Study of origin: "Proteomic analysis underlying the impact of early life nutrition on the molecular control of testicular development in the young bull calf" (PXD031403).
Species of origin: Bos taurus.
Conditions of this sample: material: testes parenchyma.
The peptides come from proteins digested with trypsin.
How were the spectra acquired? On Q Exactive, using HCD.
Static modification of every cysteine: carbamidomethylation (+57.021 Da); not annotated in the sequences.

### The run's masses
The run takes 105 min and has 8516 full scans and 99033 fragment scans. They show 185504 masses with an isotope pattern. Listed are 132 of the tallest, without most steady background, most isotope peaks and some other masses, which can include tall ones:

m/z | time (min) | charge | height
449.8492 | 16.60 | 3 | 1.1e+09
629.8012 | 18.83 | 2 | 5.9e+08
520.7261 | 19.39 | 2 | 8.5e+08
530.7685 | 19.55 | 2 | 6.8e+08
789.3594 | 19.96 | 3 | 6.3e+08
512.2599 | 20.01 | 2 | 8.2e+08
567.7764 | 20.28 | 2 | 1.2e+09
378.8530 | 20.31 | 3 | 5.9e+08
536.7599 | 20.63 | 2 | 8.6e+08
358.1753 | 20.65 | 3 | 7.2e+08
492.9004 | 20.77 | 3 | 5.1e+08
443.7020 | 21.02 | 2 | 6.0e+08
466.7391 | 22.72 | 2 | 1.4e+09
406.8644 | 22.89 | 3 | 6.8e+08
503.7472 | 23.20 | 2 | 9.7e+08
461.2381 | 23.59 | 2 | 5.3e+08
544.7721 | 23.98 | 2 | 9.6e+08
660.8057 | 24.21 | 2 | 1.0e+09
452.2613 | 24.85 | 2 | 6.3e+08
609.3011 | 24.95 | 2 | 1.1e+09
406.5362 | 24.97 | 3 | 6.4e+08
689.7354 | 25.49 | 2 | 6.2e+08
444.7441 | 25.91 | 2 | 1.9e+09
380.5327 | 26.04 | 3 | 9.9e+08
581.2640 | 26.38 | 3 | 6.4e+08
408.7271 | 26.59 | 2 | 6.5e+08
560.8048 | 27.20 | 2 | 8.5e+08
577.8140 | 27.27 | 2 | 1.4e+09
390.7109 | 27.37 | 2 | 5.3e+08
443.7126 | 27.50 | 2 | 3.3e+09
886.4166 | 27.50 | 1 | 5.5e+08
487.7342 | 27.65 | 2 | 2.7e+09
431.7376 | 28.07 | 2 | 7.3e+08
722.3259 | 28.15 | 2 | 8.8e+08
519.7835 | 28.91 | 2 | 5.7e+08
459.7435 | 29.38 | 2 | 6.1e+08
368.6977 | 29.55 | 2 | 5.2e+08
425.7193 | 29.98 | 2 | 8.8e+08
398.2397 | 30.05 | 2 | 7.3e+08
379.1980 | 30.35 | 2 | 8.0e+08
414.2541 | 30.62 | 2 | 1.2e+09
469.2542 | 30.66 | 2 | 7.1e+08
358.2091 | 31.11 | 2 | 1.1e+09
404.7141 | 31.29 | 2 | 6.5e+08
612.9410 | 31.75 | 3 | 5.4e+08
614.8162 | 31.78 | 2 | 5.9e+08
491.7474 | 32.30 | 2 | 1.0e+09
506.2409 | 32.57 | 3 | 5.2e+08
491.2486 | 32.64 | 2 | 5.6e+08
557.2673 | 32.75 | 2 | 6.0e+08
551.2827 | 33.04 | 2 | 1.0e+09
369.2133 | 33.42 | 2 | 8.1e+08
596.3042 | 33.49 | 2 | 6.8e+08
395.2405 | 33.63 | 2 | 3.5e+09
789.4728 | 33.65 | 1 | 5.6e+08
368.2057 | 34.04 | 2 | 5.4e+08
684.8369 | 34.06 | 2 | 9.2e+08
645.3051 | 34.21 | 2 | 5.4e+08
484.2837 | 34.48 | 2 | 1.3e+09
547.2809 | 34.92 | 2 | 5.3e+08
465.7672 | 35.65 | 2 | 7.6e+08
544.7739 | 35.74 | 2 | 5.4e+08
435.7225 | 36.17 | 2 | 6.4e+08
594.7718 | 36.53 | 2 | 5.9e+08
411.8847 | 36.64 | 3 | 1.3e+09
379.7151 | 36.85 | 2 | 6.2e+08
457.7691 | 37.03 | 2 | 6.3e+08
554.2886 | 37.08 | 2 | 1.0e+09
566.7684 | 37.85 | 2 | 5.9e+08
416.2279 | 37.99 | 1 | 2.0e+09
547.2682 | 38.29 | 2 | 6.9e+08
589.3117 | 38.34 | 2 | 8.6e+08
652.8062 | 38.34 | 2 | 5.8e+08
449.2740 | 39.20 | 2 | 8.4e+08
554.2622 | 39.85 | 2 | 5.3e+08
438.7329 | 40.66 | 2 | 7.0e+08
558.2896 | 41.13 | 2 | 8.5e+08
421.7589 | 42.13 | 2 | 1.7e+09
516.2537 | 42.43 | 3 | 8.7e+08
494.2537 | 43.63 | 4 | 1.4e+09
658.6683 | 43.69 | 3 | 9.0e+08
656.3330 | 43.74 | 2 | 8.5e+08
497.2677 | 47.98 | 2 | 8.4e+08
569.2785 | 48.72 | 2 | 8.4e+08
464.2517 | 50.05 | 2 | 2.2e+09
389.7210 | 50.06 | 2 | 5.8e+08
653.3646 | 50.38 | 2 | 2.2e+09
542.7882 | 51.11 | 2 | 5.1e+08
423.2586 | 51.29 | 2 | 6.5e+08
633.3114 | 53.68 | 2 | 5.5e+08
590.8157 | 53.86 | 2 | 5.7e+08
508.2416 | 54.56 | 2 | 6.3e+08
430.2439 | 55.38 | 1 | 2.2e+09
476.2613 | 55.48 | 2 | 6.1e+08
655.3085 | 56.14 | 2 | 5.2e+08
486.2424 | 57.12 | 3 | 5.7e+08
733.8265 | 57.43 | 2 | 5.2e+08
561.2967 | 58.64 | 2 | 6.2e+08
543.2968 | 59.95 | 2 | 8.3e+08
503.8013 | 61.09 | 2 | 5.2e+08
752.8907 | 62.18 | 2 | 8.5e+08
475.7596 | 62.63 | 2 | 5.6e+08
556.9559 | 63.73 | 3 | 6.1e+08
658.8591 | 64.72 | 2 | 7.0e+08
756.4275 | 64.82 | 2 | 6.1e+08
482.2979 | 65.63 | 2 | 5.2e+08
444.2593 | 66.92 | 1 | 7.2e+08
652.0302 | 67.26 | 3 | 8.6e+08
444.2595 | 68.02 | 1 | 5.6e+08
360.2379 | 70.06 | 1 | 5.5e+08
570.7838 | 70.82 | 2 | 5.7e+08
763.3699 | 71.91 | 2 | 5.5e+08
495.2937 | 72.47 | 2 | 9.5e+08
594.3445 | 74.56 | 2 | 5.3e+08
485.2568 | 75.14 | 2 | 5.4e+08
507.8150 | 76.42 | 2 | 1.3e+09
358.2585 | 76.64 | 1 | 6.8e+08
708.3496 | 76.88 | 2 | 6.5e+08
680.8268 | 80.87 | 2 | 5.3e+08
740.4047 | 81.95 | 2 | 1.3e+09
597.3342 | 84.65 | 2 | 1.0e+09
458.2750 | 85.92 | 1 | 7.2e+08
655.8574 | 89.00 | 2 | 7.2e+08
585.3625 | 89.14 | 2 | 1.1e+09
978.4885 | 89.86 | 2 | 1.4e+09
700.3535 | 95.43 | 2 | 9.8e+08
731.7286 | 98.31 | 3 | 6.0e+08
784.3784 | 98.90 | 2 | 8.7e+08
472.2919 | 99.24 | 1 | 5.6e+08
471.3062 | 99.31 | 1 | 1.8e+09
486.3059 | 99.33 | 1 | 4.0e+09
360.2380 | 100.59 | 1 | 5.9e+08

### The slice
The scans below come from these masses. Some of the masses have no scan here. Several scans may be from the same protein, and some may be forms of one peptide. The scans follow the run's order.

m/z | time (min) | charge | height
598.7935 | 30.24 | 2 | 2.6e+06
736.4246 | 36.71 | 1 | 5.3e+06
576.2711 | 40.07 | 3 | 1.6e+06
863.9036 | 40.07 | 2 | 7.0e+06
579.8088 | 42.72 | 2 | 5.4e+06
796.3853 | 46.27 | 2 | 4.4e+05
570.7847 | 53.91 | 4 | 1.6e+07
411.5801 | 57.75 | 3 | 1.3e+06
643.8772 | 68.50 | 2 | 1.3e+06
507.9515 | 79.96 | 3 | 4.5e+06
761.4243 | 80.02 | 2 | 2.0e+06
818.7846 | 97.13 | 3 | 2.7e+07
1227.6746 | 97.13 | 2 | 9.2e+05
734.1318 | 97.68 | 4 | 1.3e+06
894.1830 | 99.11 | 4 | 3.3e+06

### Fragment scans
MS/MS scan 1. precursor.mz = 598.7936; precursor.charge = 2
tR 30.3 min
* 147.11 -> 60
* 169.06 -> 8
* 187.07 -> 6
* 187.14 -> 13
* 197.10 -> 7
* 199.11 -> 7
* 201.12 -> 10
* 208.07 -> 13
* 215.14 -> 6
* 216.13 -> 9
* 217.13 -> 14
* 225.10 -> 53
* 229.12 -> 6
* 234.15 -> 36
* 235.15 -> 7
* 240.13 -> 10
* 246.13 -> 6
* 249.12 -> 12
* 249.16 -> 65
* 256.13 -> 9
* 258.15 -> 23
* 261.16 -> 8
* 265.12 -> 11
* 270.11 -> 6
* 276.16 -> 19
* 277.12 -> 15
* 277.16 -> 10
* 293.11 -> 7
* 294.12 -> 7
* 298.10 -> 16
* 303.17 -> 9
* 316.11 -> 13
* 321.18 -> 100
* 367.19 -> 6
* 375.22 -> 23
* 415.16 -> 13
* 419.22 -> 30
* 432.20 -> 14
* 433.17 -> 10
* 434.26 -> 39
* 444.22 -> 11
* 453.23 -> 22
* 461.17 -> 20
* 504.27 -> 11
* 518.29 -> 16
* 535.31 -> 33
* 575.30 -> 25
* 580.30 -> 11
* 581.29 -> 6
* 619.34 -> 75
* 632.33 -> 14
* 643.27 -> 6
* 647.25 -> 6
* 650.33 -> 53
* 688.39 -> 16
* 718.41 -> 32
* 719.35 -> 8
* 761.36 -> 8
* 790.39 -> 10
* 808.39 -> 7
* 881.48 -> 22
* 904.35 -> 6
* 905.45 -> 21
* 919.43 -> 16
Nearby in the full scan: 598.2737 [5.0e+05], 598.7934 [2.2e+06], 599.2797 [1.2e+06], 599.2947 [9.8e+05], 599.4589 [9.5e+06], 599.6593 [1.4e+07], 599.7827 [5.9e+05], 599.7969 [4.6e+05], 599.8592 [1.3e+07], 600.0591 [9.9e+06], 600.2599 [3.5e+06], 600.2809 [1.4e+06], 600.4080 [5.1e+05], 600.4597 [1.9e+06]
Explained peaks: 147.11 (y1), 261.16 (y2), 419.22 (y4), 518.29 (y5), 619.34 (y6), 718.41 (y7), 881.48 (y8), 187.07 (b2), 316.11 (b3), 169.06 (b2-H2O), 298.10 (b3-H2O), 461.17 (b4-H2O), 240.13 (internal TVG-H2O), 258.15 (internal TVG)
Matches:
1) EGEYVTVGTNK 0.99

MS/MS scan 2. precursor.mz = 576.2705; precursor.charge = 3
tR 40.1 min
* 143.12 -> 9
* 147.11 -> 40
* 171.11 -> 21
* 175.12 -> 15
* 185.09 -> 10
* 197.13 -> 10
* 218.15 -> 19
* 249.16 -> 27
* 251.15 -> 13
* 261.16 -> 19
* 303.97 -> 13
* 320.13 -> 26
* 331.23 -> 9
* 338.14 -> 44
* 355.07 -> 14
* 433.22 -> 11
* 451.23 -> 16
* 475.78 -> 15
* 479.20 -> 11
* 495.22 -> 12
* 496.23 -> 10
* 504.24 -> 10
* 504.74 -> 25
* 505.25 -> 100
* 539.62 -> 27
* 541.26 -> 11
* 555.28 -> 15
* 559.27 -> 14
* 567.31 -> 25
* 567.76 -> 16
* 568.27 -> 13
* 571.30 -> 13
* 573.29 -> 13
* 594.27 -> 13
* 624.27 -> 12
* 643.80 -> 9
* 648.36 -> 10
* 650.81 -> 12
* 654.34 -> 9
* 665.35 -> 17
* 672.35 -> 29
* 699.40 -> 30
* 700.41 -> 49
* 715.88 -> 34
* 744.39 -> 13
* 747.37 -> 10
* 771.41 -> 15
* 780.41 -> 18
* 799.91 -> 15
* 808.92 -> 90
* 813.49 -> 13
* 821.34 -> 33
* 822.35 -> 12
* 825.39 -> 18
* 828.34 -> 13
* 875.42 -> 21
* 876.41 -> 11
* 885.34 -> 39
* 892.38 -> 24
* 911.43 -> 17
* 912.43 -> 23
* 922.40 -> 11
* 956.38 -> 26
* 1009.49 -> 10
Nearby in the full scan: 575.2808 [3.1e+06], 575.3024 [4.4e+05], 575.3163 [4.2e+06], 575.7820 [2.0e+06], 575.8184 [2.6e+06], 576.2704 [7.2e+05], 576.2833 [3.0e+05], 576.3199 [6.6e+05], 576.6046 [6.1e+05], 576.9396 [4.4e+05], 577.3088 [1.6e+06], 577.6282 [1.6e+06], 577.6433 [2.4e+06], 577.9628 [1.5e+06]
Explained peaks: 147.11 (y1), 495.22 (y4), 624.27 (y5), 828.34 (y7), 885.34 (y8), 956.38 (y9), 171.11 (b2), 573.29 (b6), 672.35 (b7), 771.41 (b8), 821.34 (y8-CH4SO), 892.38 (y9-CH4SO), 555.28 (b6-H2O), 654.34 (b7-H2O), 143.12 (a2)
Matches:
1) IGDSSIVVAGGM[+15.9949]ENM[+15.9949]SK 0.99

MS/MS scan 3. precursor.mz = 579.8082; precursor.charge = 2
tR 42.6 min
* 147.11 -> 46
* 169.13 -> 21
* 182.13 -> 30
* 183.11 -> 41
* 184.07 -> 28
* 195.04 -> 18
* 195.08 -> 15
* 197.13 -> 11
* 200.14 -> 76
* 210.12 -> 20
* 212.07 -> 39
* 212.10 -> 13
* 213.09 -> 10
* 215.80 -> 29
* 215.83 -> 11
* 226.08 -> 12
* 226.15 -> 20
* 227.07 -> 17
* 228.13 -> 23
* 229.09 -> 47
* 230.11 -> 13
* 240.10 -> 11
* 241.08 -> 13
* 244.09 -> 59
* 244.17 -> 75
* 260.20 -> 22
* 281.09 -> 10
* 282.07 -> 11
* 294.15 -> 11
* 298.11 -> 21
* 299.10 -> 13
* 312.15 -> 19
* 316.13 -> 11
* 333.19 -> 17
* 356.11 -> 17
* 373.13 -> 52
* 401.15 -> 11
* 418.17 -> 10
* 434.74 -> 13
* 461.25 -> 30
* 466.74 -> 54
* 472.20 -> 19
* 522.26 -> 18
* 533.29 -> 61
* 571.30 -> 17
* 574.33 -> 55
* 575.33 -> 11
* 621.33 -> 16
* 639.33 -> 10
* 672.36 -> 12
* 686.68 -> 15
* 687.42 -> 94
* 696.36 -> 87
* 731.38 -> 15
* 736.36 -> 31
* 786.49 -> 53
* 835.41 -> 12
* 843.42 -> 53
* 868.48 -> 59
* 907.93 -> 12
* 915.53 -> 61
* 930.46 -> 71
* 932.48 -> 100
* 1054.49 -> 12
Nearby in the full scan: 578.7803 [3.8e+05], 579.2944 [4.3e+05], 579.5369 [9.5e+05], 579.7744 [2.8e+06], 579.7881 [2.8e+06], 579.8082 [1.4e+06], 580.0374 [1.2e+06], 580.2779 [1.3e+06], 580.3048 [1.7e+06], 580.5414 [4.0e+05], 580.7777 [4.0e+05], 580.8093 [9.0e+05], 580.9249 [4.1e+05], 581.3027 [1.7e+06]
Explained peaks: 333.19 (y3), 461.25 (y4), 574.33 (y5), 687.42 (y6), 786.49 (y7), 915.53 (y8), 244.09 (b2), 373.13 (b3), 472.20 (b4), 226.08 (b2-H2O), 227.07 (b2-NH3), 356.11 (b3-NH3), 571.30 (parent-NH3²⁺)
Matches:
1) DQEVLLQTGR 0.99
Probable second peptide in the scan: NNSFYGSELK, 2+, precursor 579.78. Ions: 147.11 (y1), 229.09 (b2), 260.20 (y2), 316.13 (b3), 533.29 (y5), 696.36 (y6), 843.42 (y7), 930.46 (y8)

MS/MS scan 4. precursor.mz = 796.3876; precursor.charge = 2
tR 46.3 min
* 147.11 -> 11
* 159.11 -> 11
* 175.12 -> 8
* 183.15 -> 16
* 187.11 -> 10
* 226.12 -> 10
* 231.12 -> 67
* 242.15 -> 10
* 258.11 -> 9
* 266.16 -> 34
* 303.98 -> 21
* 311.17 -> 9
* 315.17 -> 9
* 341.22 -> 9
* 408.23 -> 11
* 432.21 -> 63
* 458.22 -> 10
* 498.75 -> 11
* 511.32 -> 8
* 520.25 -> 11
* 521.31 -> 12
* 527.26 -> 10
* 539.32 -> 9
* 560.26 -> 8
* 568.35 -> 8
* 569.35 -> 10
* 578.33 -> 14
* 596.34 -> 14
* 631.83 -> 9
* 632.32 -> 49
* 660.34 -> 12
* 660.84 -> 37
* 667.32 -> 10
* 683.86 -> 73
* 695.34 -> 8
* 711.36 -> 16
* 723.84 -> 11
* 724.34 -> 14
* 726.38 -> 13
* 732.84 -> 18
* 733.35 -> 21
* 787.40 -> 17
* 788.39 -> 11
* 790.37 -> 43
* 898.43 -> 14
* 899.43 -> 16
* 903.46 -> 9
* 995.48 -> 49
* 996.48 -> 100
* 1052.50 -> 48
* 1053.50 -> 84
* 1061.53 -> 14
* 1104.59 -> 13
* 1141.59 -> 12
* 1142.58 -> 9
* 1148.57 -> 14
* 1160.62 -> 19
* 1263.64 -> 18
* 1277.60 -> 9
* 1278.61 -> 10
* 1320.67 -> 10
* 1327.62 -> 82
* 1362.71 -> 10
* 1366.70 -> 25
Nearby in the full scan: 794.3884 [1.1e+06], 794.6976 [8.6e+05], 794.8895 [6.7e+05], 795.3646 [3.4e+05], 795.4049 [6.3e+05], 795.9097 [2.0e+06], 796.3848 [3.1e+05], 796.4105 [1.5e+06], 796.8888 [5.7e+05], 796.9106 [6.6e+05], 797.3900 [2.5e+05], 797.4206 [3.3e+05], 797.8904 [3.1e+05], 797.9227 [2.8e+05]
Explained peaks: 175.12 (y1), 790.37 (y6), 903.46 (y7), 1061.53 (y9), 1148.57 (y10), 1277.60 (y11), 187.11 (b2), 315.17 (b3), 726.38 (y6-CH4SO), 159.11 (a2)
Matches:
1) SVQESGTLPLM[+15.9949]EER 0.90

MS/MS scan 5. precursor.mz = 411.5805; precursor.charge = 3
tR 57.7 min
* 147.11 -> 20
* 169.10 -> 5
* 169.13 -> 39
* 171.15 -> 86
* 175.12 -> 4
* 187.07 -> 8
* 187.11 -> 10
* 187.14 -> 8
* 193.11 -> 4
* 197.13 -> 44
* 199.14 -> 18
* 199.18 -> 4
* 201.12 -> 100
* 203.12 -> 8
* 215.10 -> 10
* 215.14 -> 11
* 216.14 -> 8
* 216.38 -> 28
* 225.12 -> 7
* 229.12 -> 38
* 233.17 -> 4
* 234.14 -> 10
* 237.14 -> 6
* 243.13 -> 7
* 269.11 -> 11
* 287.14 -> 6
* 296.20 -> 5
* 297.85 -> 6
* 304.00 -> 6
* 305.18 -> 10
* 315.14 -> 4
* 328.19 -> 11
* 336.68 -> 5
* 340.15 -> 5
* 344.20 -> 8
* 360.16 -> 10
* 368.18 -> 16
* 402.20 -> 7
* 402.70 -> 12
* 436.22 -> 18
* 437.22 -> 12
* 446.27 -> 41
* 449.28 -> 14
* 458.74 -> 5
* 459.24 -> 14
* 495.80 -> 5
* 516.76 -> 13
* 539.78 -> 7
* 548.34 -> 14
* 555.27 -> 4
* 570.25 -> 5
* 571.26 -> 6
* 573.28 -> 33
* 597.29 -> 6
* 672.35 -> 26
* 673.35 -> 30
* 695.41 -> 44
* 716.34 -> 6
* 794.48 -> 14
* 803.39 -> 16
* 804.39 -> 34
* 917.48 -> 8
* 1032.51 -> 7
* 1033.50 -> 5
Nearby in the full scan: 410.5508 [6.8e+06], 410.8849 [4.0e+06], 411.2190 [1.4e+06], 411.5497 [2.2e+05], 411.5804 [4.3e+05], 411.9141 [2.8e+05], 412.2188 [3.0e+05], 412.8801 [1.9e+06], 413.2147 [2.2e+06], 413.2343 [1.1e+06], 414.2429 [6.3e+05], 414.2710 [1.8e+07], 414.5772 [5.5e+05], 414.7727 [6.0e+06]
Explained peaks: 147.11 (y1), 449.28 (y4), 548.34 (y5), 695.41 (y6), 794.48 (y7), 446.27 (y8²⁺), 297.85 (y8³⁺), 495.80 (y9²⁺), 243.13 (b2), 216.14 (y4-H2O²⁺), 225.12 (b2-H2O), 215.14 (a2)
Matches:
1) EIVPVFVSSKK 0.98
Probable second peptide in the scan: VVDLMVHMASK, 3+, precursor 410.55. Ions: 199.14 (b2), 234.14 (y2), 305.18 (y3), 436.22 (y4), 573.28 (y5), 672.35 (y6), 803.39 (y7)

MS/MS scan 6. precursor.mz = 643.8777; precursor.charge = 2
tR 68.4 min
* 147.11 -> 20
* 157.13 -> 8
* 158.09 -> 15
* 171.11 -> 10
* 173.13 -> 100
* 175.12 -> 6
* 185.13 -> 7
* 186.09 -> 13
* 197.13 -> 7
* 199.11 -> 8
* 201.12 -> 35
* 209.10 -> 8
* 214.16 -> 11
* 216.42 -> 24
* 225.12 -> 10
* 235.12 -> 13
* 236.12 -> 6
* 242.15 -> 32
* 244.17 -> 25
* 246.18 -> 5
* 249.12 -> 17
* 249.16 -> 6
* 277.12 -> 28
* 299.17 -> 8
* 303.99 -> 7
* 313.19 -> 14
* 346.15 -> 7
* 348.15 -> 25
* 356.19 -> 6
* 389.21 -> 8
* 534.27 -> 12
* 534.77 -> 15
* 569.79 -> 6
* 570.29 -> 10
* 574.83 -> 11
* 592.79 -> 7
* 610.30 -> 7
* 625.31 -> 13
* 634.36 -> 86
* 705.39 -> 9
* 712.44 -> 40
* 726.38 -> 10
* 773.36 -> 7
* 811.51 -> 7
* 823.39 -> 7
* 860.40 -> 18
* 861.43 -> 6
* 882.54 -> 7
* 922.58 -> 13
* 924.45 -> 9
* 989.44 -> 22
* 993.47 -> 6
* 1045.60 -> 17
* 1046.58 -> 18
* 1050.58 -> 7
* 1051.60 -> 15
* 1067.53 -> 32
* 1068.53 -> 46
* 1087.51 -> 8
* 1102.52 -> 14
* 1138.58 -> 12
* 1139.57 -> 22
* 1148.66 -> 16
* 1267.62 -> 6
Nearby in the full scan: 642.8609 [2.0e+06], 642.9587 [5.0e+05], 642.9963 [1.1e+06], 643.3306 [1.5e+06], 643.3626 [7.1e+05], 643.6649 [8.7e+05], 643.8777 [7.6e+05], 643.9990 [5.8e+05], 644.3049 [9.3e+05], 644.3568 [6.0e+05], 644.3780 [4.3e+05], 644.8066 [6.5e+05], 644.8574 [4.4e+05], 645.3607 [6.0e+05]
Explained peaks: 147.11 (y1), 389.21 (y3), 712.44 (y6), 811.51 (y7), 882.54 (y8), 1045.60 (y9), 242.15 (b2), 225.12 (b2-NH3), 214.16 (a2)
Matches:
1) LQYAVPIINQK 0.90
Probable second peptide in the scan: NALESYAFNMK, 2+, precursor 644.31. Ions: 186.09 (b2), 299.17 (b3), 610.30 (y5), 773.36 (y6), 860.40 (y7), 989.44 (y8), 1102.52 (y9)

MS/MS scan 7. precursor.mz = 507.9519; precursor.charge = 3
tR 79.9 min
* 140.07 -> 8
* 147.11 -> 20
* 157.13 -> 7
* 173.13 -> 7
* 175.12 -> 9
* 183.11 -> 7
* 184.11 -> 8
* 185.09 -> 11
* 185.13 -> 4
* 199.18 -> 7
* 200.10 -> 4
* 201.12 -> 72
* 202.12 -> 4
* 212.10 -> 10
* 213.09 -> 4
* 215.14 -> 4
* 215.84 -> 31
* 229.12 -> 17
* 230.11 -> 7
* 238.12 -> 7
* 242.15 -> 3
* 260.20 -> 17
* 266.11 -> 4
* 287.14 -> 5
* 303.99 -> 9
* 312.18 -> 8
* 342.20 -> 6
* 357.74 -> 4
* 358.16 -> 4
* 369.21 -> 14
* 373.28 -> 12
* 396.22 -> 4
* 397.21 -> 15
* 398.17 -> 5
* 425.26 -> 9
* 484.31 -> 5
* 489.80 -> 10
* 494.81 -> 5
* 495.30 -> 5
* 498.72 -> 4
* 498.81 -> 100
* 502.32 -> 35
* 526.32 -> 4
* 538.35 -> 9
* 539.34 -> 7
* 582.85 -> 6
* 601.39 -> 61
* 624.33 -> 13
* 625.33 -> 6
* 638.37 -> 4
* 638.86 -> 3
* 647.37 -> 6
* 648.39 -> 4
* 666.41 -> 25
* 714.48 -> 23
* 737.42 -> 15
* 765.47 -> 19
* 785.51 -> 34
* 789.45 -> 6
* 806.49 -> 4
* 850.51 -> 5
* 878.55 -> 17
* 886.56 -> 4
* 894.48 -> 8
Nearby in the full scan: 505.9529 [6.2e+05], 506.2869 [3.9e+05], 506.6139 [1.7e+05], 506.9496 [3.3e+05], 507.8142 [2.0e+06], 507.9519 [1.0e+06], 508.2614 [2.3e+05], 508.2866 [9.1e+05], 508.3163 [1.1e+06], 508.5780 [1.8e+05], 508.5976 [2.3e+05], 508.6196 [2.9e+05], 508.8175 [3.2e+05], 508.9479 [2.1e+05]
Explained peaks: 175.12 (y1), 312.18 (y2), 425.26 (y3), 538.35 (y4), 666.41 (y5), 765.47 (y6), 878.55 (y7), 539.34 (y9²⁺), 582.85 (y10²⁺), 647.37 (y11²⁺), 229.12 (b2), 495.30 (y8-NH3²⁺), 638.37 (y11-H2O²⁺), 638.86 (y11-NH3²⁺), 201.12 (a2), 287.14 (internal SAQ)
Matches:
1) DLESAQLVQILHR 0.99
Probable second peptide in the scan: QTALVELLK, 2+, precursor 507.81. Ions: 147.11 (y1), 230.11 (b2), 260.20 (y2), 373.28 (y3), 502.32 (y4), 601.39 (y5), 714.48 (y6), 785.51 (y7), 886.56 (y8)

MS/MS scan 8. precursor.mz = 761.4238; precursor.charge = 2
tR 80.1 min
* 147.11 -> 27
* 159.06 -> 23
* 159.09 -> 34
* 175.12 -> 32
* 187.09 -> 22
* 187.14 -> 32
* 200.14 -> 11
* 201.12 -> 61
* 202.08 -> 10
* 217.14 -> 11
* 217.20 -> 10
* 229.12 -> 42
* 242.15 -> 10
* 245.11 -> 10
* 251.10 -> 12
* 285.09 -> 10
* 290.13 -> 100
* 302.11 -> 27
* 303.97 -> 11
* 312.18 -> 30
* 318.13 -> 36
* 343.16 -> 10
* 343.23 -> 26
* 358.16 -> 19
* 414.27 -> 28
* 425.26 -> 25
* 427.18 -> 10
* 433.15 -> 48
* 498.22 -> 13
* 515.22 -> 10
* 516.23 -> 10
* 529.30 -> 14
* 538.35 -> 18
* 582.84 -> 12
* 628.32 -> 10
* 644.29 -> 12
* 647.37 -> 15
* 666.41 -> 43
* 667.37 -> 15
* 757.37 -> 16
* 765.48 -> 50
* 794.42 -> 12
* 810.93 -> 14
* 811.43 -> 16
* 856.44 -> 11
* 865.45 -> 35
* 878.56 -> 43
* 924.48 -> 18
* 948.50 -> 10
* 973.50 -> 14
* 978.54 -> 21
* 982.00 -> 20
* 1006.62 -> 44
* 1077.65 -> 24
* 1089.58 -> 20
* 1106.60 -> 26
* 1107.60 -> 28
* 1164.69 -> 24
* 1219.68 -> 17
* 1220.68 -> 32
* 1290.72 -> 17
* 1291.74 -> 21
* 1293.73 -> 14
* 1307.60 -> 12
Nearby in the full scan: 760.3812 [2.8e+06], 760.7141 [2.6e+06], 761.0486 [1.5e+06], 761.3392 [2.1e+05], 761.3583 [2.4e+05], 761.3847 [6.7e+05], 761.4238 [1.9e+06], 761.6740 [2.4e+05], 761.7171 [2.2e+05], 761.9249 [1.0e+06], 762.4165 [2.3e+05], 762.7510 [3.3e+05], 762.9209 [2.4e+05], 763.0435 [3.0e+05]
Same neutral mass as scan 7, in a different charge state and at about the same time. Shared peaks include scan 7's y2, y3, y4, y5, y6, y7, y10²⁺ and y11²⁺.
Explained peaks: 175.12 (y1), 312.18 (y2), 425.26 (y3), 538.35 (y4), 666.41 (y5), 765.48 (y6), 878.56 (y7), 1006.62 (y8), 1077.65 (y9), 1164.69 (y10), 582.84 (y10²⁺), 1293.73 (y11), 647.37 (y11²⁺), 229.12 (b2), 358.16 (b3), 516.23 (b5), 644.29 (b6), 757.37 (b7), 856.44 (b8), 427.18 (b4-H2O), 498.22 (b5-H2O), 201.12 (a2)
Matches:
1) DLESAQLVQILHR 0.99
Probable second peptide in the scan: MWDLNSNQAIQIAQHDAPVK, 3+, precursor 760.38. Ions: 147.11 (y1), 318.13 (b2), 343.23 (y3), 414.27 (y4), 433.15 (b3), 529.30 (y5), 794.42 (y7), 865.45 (y8), 1106.60 (y10), 1219.68 (y11), 1290.72 (y12)

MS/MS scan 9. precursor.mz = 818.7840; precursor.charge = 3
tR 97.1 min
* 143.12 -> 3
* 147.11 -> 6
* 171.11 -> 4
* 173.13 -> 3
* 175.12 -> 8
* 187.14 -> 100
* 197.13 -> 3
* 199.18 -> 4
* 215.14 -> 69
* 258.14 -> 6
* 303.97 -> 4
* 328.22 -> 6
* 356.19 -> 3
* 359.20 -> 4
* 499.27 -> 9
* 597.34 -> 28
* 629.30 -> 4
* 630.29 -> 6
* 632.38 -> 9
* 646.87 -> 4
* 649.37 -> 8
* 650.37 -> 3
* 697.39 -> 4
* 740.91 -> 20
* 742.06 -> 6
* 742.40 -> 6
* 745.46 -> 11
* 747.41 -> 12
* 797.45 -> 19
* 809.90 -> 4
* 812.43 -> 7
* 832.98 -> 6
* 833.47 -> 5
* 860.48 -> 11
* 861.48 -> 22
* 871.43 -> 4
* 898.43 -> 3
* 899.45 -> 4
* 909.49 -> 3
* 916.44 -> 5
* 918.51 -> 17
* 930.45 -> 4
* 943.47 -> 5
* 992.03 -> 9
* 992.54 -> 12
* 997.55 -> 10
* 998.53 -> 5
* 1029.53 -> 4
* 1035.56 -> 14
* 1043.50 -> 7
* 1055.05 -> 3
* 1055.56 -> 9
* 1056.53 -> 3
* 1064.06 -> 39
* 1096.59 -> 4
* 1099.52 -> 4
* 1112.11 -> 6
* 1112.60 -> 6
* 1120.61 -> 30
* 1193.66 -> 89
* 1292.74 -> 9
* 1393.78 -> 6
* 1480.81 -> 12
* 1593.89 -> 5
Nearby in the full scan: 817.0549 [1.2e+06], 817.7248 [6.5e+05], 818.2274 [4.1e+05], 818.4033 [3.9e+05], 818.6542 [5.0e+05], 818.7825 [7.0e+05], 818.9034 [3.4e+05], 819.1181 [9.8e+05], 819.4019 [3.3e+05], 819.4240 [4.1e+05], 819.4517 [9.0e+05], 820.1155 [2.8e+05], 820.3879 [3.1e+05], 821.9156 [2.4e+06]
Explained peaks: 175.12 (y1), 632.38 (y6), 745.46 (y7), 860.48 (y8), 997.55 (y9), 499.27 (y9²⁺), 1096.59 (y10), 1193.66 (y11), 597.34 (y11²⁺), 1292.74 (y12), 646.87 (y12²⁺), 1393.78 (y13), 697.39 (y13²⁺), 1480.81 (y14), 740.91 (y14²⁺), 1593.89 (y15), 797.45 (y15²⁺), 832.98 (y16²⁺), 861.48 (y17²⁺), 918.51 (y18²⁺), 992.03 (y19²⁺), 1035.56 (y20²⁺), 1064.06 (y21²⁺), 1120.61 (y22²⁺), 747.41 (y22³⁺), 215.14 (b2), 328.22 (b3), 909.49 (y18-H2O²⁺), 1055.05 (y21-H2O²⁺), 1055.56 (y21-NH3²⁺), 1112.11 (y22-NH3²⁺), 197.13 (b2-H2O), 187.14 (a2), 143.12 (internal IG-CO), 171.11 (internal IG), 258.14 (internal IGS), 356.19 (internal NGAL), 992.54 (y19²⁺ isotope)
Matches:
1) TIIGSFNGALSTVPVHDLGSTVIR 0.99

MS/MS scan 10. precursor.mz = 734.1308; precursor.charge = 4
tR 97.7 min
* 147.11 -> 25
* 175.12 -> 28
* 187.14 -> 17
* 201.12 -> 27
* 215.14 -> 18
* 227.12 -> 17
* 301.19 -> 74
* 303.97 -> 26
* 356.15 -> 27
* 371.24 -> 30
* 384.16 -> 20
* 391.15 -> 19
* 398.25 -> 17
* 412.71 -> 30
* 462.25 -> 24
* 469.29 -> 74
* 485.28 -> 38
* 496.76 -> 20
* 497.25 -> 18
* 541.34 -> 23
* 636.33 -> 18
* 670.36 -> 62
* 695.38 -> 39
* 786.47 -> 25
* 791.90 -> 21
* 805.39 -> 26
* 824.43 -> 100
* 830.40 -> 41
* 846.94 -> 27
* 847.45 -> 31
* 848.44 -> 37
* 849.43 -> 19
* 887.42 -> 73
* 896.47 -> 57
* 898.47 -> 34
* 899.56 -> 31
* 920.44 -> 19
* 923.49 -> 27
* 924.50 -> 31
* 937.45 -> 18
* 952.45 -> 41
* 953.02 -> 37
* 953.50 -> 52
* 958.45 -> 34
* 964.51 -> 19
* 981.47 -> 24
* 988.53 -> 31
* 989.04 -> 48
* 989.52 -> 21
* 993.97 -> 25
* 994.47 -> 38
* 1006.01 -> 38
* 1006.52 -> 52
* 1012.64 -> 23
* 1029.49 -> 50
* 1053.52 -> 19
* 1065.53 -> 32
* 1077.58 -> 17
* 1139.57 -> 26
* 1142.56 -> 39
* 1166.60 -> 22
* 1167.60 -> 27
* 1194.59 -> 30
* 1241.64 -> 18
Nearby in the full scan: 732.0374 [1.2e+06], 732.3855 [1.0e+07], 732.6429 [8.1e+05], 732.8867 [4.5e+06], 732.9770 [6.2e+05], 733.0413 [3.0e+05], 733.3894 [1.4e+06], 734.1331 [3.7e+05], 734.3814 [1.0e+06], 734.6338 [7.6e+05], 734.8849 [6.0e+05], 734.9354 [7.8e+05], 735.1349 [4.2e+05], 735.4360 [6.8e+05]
Explained peaks: 175.12 (y1), 371.24 (y3), 485.28 (y4), 670.36 (y6), 830.40 (y7), 887.42 (y8), 958.45 (y9), 1029.49 (y10), 1142.56 (y11), 1241.64 (y12), 791.90 (y15²⁺), 848.44 (y16²⁺), 1006.01 (y19²⁺), 398.25 (b4), 469.29 (b5), 695.38 (b7), 824.43 (b8), 412.71 (b8²⁺), 923.49 (b9), 462.25 (b9²⁺), 1139.57 (b11), 846.94 (b16²⁺), 896.47 (b17²⁺), 953.02 (b18²⁺), 988.53 (b19²⁺), 953.50 (y18-H2O²⁺), 496.76 (b10-H2O²⁺), 497.25 (b10-NH3²⁺), 356.15 (internal PEE), 924.50 (b9 isotope), 989.04 (b19²⁺ isotope), 1006.52 (y19²⁺ isotope)
Matches:
1) RAAVAPEEVSEVIFGHVLAAGCGQNPVR 0.99
Probable second peptide in the scan: EVDILISTALIPGK, 2+, precursor 734.94. Ions: 147.11 (y1), 301.19 (y3), 786.47 (y8), 899.56 (y9), 1012.64 (y10)

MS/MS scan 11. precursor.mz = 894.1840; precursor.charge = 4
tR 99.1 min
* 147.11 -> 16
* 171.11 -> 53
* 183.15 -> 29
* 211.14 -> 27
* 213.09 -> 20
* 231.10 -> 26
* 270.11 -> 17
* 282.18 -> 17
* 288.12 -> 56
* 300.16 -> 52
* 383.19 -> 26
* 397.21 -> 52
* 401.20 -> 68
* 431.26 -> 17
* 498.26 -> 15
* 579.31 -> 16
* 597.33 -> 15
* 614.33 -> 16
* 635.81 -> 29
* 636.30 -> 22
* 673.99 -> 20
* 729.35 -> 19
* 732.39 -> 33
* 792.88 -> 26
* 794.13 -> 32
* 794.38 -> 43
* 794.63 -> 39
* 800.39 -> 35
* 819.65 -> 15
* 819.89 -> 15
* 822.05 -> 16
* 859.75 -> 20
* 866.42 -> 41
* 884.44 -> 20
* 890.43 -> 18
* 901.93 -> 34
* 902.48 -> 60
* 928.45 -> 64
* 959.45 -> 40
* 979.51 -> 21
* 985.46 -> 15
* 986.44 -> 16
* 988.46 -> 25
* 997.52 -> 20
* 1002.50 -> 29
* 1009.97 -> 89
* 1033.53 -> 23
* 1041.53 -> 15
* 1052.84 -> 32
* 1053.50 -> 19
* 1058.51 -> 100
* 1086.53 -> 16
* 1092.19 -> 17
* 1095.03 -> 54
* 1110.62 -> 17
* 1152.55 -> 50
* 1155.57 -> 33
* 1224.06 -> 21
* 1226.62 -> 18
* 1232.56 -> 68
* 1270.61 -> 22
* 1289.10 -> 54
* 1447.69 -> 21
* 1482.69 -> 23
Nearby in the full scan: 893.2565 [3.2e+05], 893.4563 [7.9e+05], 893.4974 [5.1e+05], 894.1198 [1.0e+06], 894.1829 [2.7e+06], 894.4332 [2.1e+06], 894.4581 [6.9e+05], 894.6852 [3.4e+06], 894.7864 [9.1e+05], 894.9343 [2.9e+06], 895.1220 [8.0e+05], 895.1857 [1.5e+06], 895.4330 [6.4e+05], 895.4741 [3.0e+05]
Explained peaks: 147.11 (y1), 431.26 (y4), 732.39 (y7), 902.48 (y9), 1033.53 (y10), 1447.69 (y13), 792.88 (y14²⁺), 866.42 (y15²⁺), 901.93 (y16²⁺), 959.45 (y17²⁺), 1009.97 (y18²⁺), 1095.03 (y20²⁺), 1152.55 (y21²⁺), 1232.56 (y22²⁺), 822.05 (y22³⁺), 1289.10 (y23²⁺), 859.75 (y23³⁺), 988.46 (y27³⁺), 1058.51 (y29³⁺), 1092.19 (y30³⁺), 171.11 (b2), 300.16 (b3), 401.20 (b4), 498.26 (b5), 884.44 (b9), 997.52 (b10), 1110.62 (b11), 1270.61 (b12), 1086.53 (y20-NH3²⁺), 1224.06 (y22-NH3²⁺), 383.19 (b4-H2O), 979.51 (b10-H2O), 183.15 (internal PL-CO), 211.14 (internal PL), 213.09 (internal ET-H2O), 231.10 (internal ET), 270.11 (internal GET-H2O), 282.18 (internal PLA), 288.12 (internal GET), 397.21 (internal PLAD), 597.33 (internal PLADSI)
Matches:
1) IGETPLADSILCDGLTDAFHNYHMGITAENVAK 0.99

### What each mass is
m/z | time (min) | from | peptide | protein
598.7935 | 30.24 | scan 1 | EGEYVTVGTNK | KIF13B
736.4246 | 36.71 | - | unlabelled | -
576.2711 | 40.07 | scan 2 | IGDSSIVVAGGM[+15.9949]ENM[+15.9949]SK | ACAT2
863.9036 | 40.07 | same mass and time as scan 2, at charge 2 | IGDSSIVVAGGM[+15.9949]ENM[+15.9949]SK | ACAT2
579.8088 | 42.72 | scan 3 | DQEVLLQTGR | RAP1GDS1
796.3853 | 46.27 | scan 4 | SVQESGTLPLM[+15.9949]EER | KIF13B
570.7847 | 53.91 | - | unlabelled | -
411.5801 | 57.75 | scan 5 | EIVPVFVSSKK | ACAT2
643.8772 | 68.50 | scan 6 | LQYAVPIINQK | KIF13B
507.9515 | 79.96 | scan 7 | DLESAQLVQILHR | RAP1GDS1
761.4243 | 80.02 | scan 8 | DLESAQLVQILHR | RAP1GDS1
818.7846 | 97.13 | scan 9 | TIIGSFNGALSTVPVHDLGSTVIR | ACAT2
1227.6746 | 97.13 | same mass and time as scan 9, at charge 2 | TIIGSFNGALSTVPVHDLGSTVIR | ACAT2
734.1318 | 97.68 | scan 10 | RAAVAPEEVSEVIFGHVLAAGCGQNPVR | ACAT2
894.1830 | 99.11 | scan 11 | IGETPLADSILCDGLTDAFHNYHMGITAENVAK | ACAT2

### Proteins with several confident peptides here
- Scans 1, 4 and 6: 3 peptides of Kinesin family member 13B (KIF13B, A0A3Q1NM85). These scans cover residues 953-963, 1174-1187 and 1887-1897 of its 2018 residues.
- Scans 2, 5, 9, 10 and 11: 5 peptides of Acetyl-CoA acetyltransferase 2 (ACAT2, Q17QI3). These scans cover residues 16-39, 44-71, 108-124, 137-169 and 201-211 of its 397 residues.
- Scans 3, 7 and 8: 2 peptides of Rap1 GTPase-GDP dissociation stimulator 1 (RAP1GDS1, Q04173). These scans cover residues 102-111 and 529-541 of its 608 residues.